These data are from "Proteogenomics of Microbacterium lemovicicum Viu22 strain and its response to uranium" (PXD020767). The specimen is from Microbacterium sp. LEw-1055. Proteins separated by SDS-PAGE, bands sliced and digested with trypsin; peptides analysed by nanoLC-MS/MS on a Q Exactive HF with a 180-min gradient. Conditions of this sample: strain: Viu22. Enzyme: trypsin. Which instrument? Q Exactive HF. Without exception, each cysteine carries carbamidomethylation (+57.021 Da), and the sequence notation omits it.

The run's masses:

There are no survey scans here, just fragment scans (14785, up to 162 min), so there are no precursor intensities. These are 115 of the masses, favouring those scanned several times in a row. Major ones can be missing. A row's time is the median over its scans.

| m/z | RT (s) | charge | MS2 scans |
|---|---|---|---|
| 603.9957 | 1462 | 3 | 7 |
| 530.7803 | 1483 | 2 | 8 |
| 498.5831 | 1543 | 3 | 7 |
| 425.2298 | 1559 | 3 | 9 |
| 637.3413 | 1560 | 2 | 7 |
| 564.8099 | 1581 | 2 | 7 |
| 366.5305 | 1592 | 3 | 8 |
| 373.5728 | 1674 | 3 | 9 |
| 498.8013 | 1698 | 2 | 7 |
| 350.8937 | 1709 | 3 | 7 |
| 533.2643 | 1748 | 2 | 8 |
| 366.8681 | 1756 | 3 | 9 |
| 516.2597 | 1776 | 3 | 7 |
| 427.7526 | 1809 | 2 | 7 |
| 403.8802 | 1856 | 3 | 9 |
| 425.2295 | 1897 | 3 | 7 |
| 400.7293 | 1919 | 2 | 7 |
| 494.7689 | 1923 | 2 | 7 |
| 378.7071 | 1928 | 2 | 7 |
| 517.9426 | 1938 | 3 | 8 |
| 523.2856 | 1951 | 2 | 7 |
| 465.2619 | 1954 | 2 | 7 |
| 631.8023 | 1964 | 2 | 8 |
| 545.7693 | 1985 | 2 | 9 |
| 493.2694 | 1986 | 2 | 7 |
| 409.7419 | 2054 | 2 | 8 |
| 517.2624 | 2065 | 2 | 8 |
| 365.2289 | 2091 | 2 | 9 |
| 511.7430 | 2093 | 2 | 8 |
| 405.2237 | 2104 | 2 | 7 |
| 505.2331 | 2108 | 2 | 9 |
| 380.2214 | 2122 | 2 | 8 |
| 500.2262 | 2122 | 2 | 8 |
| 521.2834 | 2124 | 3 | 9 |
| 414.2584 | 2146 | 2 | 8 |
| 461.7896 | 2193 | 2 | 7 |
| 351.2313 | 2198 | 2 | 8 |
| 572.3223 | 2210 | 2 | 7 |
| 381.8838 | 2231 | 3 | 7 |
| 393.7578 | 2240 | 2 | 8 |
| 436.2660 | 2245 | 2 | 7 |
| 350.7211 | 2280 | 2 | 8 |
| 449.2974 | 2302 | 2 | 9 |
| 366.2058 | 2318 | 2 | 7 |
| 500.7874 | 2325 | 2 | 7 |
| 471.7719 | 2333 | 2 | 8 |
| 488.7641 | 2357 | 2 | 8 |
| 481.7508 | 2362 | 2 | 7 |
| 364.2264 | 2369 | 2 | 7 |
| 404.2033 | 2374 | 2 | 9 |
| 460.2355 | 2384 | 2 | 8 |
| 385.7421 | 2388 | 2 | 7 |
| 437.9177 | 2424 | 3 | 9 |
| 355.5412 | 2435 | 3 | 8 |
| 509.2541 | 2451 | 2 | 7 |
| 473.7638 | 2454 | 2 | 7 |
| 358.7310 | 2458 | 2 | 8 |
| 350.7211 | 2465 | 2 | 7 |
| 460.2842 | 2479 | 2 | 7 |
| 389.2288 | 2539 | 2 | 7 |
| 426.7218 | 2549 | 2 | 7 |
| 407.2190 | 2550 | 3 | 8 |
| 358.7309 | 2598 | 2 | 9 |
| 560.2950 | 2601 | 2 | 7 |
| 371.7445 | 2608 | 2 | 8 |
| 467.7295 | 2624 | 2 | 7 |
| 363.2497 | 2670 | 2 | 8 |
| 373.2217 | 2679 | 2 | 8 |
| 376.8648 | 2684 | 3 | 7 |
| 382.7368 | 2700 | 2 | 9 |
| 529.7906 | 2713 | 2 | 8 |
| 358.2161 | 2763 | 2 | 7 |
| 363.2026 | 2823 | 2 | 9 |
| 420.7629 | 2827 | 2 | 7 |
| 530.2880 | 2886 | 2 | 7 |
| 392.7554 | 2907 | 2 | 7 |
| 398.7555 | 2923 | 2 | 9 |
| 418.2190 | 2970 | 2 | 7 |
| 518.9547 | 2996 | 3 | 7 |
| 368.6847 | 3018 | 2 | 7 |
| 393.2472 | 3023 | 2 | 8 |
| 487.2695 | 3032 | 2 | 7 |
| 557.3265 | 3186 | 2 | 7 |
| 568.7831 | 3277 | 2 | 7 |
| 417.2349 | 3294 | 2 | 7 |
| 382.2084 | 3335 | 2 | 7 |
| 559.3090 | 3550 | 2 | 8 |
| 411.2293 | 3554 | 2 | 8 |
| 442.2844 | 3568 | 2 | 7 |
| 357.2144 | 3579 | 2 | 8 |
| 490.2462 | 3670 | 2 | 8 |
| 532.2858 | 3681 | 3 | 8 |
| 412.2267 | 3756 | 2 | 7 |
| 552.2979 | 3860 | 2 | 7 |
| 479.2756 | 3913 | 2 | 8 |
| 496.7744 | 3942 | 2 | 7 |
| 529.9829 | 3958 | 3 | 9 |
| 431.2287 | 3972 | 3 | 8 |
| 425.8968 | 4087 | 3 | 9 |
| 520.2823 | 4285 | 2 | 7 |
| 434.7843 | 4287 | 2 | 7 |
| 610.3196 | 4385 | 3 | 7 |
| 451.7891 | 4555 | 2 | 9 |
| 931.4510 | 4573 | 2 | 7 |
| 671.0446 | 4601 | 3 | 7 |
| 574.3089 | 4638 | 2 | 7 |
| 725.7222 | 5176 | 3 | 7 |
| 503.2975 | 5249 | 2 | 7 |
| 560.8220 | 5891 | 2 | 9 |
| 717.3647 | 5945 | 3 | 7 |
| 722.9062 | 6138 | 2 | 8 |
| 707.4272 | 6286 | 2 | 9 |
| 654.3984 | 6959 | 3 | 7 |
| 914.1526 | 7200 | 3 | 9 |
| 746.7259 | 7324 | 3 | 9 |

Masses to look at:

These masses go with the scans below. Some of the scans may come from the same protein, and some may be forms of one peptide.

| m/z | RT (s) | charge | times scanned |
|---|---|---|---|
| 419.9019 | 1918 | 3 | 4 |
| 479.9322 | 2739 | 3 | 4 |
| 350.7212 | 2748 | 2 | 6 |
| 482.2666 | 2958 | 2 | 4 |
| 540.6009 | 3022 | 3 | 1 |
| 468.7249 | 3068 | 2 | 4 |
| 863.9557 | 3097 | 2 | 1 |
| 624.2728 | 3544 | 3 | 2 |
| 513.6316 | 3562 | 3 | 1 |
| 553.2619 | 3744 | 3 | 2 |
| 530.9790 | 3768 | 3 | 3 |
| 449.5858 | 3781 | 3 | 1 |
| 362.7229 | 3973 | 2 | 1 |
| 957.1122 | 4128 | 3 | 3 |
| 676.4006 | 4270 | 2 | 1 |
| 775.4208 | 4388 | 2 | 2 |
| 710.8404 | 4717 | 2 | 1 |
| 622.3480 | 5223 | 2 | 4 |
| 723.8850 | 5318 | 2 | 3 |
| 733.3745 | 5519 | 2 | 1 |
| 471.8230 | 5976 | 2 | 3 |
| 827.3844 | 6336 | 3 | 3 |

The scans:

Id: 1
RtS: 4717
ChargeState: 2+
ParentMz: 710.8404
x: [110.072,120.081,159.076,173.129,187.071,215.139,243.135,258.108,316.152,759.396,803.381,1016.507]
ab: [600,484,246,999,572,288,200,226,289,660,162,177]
Peak assignments: y6 (803.381), y8 +NV (1016.507), b2 +DA (187.071), b3 +A (258.108), a2 (159.076), imm F (120.081)
Sequence: DAAFNVEELEQR, 0.90

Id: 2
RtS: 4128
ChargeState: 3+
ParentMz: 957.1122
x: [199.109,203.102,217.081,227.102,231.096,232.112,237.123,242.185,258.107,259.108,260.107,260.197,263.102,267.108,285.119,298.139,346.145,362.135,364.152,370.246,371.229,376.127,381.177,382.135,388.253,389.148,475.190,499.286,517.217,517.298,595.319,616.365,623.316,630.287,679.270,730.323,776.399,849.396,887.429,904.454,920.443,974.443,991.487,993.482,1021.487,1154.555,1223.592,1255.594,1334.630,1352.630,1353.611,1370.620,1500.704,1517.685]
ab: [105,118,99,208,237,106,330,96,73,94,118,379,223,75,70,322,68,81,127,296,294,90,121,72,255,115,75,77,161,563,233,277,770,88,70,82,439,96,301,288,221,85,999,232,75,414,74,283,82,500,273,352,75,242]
Peak assignments: y2 +LK (260.197), y3 +Q (388.253), y4 +E (517.298), y5 +V (616.365), y6 +C (776.399), y7 +Q (904.454), y8 +S (991.487), y9 +Y (1154.555), y10 +T (1255.594), y11 +D (1370.620), y12 +F (1517.685), b2 +IK (242.185), b5 +DEH (623.316), b7 +PE (849.396), b8 +A (920.443), b9 +T (1021.487), b11 +TT (1223.592), b12 +E (1352.630), y3-H2O (370.246), y3-NH3 (371.229), y4-H2O (499.286), y7-NH3 (887.429), y11-NH3 (1353.611), b12-H2O (1334.630), a5 (595.319), PE-CO internal (199.109), TT internal (203.102), DT internal (217.081), PE internal (227.102), TE internal (231.096), CV-CO internal (232.112), EQ internal (258.107), CV internal (260.107), FD internal (263.102), EH internal (267.108), PEA internal (298.139), FDT internal (364.152), SQC internal (376.127), DEH internal (382.135), CVE internal (389.148)
Sequence: IKDEHPEATTTEFDTYSQCVEQLK, 0.99

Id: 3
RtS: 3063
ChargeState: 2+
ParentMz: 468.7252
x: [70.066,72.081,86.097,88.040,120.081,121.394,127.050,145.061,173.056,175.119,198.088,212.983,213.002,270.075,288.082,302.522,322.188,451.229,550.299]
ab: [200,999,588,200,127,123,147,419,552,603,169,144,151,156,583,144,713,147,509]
Peak assignments: y1 +R (175.119), y2 +F (322.188), y3 +E (451.229), y4 +V (550.299), b2 +DG (173.056), b3 +D (288.082), b3-H2O (270.075), a1 (88.040), a2 (145.061), imm V (72.081), imm F (120.081)
Sequence: DGDVVEFR, 0.99

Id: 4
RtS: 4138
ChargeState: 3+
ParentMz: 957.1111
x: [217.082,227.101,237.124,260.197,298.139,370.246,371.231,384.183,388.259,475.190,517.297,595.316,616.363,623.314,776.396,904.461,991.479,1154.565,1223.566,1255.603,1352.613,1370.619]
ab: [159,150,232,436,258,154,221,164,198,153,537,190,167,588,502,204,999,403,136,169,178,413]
The same precursor as scan 2 and at about the same time. The peaks in common include scan 2's y4, y5, y6, y7, y8, y9, y10 and y11.
Peak assignments: y2 +LK (260.197), y3 +Q (388.259), y4 +E (517.297), y5 +V (616.363), y6 +C (776.396), y7 +Q (904.461), y8 +S (991.479), y9 +Y (1154.565), y10 +T (1255.603), y11 +D (1370.619), b5 (623.314), b12 (1352.613), y3-H2O (370.246), y3-NH3 (371.231), a5 (595.316), DT internal (217.082), PE internal (227.101), PEA internal (298.139)
Sequence: IKDEHPEATTTEFDTYSQCVEQLK, 0.99

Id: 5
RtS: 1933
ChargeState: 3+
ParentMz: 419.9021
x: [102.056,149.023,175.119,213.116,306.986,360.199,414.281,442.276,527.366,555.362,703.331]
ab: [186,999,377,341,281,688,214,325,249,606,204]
Peak assignments: y1 +R (175.119), y3 +GQ (360.199), y6 +VED (703.331), b4 (442.276), b5 +L (555.362), a4 (414.281), a5 (527.366), imm E (102.056)
Sequence: RATLLVEDGQR, 0.90

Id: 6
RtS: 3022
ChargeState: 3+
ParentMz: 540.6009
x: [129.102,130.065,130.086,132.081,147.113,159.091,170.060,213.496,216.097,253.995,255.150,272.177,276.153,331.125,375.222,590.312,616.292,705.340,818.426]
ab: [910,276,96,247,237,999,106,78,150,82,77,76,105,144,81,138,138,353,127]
Peak assignments: y1 +K (147.113), y2 +E (276.153), y3 +V (375.222), y5 +SQ (590.312), y6 +D (705.340), y7 +I (818.426), b6 (616.292), y1-H2O (129.102), y1-NH3 (130.086), SQ internal (216.097), DSQ internal (331.125), imm W (159.091)
Sequence: TDKDGVWIDSQVEK, 0.99

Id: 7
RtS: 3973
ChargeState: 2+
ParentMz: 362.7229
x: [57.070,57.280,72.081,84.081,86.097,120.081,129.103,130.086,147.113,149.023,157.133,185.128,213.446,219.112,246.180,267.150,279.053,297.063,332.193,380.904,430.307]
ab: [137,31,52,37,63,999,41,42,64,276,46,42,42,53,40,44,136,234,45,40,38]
Peak assignments: nothing assigned
Sequence: unknown

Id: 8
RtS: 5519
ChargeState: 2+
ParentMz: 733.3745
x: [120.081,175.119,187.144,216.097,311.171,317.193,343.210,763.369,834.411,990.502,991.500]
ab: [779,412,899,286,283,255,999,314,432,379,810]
Peak assignments: y1 +R (175.119), y3 +AP (343.210), y7 (763.369), y8 +A (834.411), y10 +GV (990.502), b3 +AGS (216.097), b4-H2O (311.171), imm F (120.081)
Sequence: AGSLFGVAFSADAPR, 0.90

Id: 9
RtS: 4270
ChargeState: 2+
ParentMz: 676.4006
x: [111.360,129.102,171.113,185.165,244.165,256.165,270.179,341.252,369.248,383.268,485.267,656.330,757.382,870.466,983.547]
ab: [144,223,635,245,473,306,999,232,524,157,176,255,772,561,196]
Peak assignments: y2 +PK (244.165), y5 +GPS (485.267), y7 +GN (656.330), y8 +T (757.382), y9 +L (870.466), y10 +L (983.547), b2 +IG (171.113), b3 +V (270.179), b4 +V (369.248), y1-H2O (129.102), a4 (341.252), GVV internal (256.165)
Sequence: IGVVLLTGNGPSPK, 0.99

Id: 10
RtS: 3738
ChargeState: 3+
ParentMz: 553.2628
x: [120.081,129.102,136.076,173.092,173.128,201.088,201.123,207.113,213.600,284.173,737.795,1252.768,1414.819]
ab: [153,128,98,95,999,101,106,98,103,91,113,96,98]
Peak assignments: y2 +HK (284.173), b2 +SL (201.123), y1-H2O (129.102), a2 (173.128), AE-CO internal (173.092), AE internal (201.088), imm F (120.081)
Sequence: SLAEDADLDPEFAHK, 0.60

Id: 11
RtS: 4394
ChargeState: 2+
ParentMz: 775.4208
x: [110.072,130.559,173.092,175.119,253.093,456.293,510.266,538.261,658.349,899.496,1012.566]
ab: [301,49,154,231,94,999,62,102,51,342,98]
Peak assignments: y1 +R (175.119), y4 +PLA (456.293), y6 +SD (658.349), y9 +GAI (899.496), y10 +L (1012.566), b2 +TA (173.092), b5 +IDH (538.261), a5 (510.266), DH internal (253.093), imm H (110.072)
Sequence: TAIDHLGAISDPLAR, 0.90

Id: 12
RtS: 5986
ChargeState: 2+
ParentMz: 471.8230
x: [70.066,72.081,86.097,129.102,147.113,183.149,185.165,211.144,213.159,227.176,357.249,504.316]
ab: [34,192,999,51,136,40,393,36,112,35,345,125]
Peak assignments: y1 +K (147.113), y3 +PL (357.249), y4 +F (504.316), b2 +IV (213.159), y1-H2O (129.102), a2 (185.165), PL-CO internal (183.149), PL internal (211.144), LI internal (227.176), imm P (70.066), imm V (72.081), imm L/I (86.097)
Sequence: IVLIFPLK, 0.99

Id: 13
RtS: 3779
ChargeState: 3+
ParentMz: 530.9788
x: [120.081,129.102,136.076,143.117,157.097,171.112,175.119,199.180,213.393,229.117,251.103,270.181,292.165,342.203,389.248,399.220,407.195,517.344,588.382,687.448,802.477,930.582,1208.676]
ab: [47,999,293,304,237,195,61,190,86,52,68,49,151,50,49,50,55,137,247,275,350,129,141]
Peak assignments: y4 (517.344), y5 +A (588.382), y6 +V (687.448), y7 +D (802.477), b2 +VG (157.097), b3 +L (270.181), a2 (129.102), GL-CO internal (143.117), GL internal (171.112), ID internal (229.117), YK internal (292.165), LID internal (342.203), imm Y (136.076)
Sequence: VGLIDYKDVATLRK, 0.99

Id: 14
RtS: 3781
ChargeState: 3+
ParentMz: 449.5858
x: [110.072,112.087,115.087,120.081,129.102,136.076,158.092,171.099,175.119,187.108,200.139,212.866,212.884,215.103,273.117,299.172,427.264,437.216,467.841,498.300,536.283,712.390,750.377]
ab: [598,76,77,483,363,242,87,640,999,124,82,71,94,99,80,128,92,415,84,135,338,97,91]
Peak assignments: y1 +R (175.119), y3 +FD (437.216), y4 +V (536.283), y6 +DV (750.377), b2 +AK (200.139), b6 (498.300), y1-NH3 (158.092), y2-NH3 (273.117), VD-CO internal (187.108), VD internal (215.103), AAGV internal (299.172), imm R-NH3 (112.087), imm F (120.081)
Sequence: AKAAGVVDVVFDR, 0.99

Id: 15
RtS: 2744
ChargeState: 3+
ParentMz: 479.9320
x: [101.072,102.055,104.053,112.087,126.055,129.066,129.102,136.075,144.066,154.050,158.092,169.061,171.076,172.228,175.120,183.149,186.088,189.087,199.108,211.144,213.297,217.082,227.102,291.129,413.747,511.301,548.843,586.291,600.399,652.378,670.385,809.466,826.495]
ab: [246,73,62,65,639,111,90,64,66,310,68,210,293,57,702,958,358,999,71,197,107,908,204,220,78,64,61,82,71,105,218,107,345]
Peak assignments: y1 +R (175.120), y5 (600.399), y7 +PE (826.495), y7(2+) (413.747), b2 +SE (217.082), y1-NH3 (158.092), y7-NH3 (809.466), a2 (189.087), PEVGLR internal (652.378), imm Q (101.072), imm E (102.055), imm R-NH3 (112.087)
Sequence: SEGQPIPEVGLRR, 0.90

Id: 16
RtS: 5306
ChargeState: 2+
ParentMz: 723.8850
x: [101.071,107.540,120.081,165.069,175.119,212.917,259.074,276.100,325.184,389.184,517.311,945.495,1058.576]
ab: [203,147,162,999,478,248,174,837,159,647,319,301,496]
Peak assignments: y1 +R (175.119), y5 (517.311), y9 (945.495), y10 +L (1058.576), b2 +M(ox)Q (276.100), b3 +I (389.184), b2-NH3 (259.074), b3-CH4SO (325.184), imm Q (101.071)
Sequence: M(ox)QILDVVDAASLR, 0.90

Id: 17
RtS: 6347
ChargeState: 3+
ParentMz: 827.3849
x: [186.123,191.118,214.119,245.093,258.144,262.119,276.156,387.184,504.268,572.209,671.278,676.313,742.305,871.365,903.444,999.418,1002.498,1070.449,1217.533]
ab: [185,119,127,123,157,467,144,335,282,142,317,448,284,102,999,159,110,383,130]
Peak assignments: y2 +EK (276.156), y4 +VE (504.268), y6 +GD (676.313), y9 +GGI (903.444), y10 +V (1002.498), b5 (572.209), b6 +V (671.278), b7 +A (742.305), b8 +E (871.365), b9 +Q (999.418), b10 +A (1070.449), b11 +F (1217.533), y2-H2O (258.144), y3-H2O (387.184), NV-CO internal (186.123), NV internal (214.119), FN internal (262.119)
Sequence: GDFDHVAEQAFFNVGGIGDVEEK, 0.99

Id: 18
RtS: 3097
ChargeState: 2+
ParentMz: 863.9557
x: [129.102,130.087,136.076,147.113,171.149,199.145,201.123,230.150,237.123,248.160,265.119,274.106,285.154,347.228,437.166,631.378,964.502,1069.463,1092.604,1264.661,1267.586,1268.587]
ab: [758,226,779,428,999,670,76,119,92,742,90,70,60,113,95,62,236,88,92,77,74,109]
Peak assignments: y1 +K (147.113), y2 +T (248.160), y3 +V (347.228), y6 +GNI (631.378), y9 +GFE (964.502), y10 +K (1092.604), y12 +GD (1264.661), b2 +VV (199.145), b12 (1267.586), y1-H2O (129.102), y1-NH3 (130.087), y2-H2O (230.150), a2 (171.149), VT internal (201.123), YT-CO internal (237.123), YT internal (265.119), GNI internal (285.154), YTGD internal (437.166), imm Y (136.076), b12 13C (1268.587)
Sequence: VVYTGDKGFEGNIVTK, 0.99

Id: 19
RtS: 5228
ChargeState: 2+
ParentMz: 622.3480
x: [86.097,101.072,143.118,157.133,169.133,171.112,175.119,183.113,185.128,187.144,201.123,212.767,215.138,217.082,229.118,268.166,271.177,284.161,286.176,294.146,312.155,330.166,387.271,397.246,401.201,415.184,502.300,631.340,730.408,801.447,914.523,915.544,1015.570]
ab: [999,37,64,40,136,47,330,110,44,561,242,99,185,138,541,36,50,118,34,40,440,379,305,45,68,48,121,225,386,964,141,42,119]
Peak assignments: y1 +R (175.119), y3 +VL (387.271), y4 +D (502.300), y5 +E (631.340), y6 +V (730.408), y7 +A (801.447), y8 +I (914.523), y9 +T (1015.570), b2 +LD (229.118), b3 +T (330.166), y2-NH3 (271.177), b3-H2O (312.155), a2 (201.123), AV-CO internal (143.118), IA-CO internal (157.133), AV internal (171.112), IA internal (185.128), TI-CO internal (187.144), TI internal (215.138), DT internal (217.082), TIA-H2O internal (268.166), TIA internal (286.176), DTIA internal (401.201), AVED internal (415.184), imm L/I (86.097)
Sequence: LDTIAVEDVLR, 0.99

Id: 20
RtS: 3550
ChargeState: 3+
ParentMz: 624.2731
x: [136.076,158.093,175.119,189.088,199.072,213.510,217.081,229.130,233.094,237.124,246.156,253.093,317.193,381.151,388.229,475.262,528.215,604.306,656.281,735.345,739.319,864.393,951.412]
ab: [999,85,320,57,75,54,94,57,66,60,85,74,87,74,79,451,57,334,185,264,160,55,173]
Peak assignments: y1 +R (175.119), y2 +A (246.156), y3 +A (317.193), y4 +A (388.229), y5 +S (475.262), y6 +E (604.306), y7 +M (735.345), y8 +E (864.393), y9 +S (951.412), b4 (381.151), b5 +F (528.215), b7 +GA (656.281), y1-NH3 (158.093), y2-NH3 (229.130), b8-H2O (739.319), SE-CO internal (189.088), SE-H2O internal (199.072), SE internal (217.081), HD internal (253.093), imm Y (136.076)
Sequence: AGHDFGATYSEMESAAAR, 0.99

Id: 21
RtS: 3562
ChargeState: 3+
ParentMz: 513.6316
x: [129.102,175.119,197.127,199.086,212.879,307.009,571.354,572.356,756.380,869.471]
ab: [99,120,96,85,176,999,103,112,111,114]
Peak assignments: y1 +R (175.119), y5 (571.354), b7 (756.380), b8 +L (869.471)
Sequence: GRPNAPYLVPVTVR, 0.90

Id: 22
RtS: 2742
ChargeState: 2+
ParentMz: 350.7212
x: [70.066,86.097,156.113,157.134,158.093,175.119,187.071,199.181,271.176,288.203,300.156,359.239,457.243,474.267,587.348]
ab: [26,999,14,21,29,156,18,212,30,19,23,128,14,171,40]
Peak assignments: y5 (474.267), y6 +L (587.348), y5-NH3 (457.243), a2 (199.181), imm L/I (86.097)
Sequence: ILAGAQK, 0.90

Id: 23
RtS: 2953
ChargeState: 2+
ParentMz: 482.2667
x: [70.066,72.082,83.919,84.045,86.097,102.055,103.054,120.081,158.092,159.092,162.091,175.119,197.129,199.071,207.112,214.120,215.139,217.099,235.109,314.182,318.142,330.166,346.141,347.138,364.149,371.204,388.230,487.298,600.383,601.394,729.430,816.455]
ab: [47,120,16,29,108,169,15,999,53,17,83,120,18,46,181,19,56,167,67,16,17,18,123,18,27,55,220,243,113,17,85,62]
Peak assignments: y1 +R (175.119), y4 +GGV (388.230), y5 +V (487.298), y6 +I (600.383), y7 +E (729.430), y8 +S (816.455), b2 +FS (235.109), b3 +E (364.149), y1-NH3 (158.092), y3-NH3 (314.182), y4-NH3 (371.204), b2-H2O (217.099), b3-H2O (346.141), a2 (207.112), VGG internal (214.120), SEI internal (330.166), imm V (72.082), imm E-H2O (84.045), imm L/I (86.097), imm E (102.055), imm F (120.081)
Sequence: FSEIVGGVR, 0.99

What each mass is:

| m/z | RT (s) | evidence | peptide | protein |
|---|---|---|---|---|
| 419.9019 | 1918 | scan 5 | RATLLVEDGQR | - |
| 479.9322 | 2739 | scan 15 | SEGQPIPEVGLRR | - |
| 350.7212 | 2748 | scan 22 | ILAGAQK | - |
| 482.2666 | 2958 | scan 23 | FSEIVGGVR | - |
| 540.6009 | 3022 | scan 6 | TDKDGVWIDSQVEK | - |
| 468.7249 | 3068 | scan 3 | DGDVVEFR | ychF |
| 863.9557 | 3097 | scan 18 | VVYTGDKGFEGNIVTK | - |
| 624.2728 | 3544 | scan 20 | AGHDFGATYSEMESAAAR | - |
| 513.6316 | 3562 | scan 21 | GRPNAPYLVPVTVR | - |
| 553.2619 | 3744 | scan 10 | SLAEDADLDPEFAHK (uncertain) | - |
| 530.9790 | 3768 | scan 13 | VGLIDYKDVATLRK | - |
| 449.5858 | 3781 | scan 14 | AKAAGVVDVVFDR | - |
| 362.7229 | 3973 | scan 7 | not assigned | - |
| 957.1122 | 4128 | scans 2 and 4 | IKDEHPEATTTEFDTYSQCVEQLK | - |
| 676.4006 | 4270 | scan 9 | IGVVLLTGNGPSPK | menB |
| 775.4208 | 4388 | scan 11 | TAIDHLGAISDPLAR | - |
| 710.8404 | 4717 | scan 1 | DAAFNVEELEQR | - |
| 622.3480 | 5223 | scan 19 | LDTIAVEDVLR | - |
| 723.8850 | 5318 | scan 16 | M(ox)QILDVVDAASLR | - |
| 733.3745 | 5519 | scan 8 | AGSLFGVAFSADAPR | - |
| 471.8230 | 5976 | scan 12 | IVLIFPLK | - |
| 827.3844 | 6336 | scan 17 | GDFDHVAEQAFFNVGGIGDVEEK | - |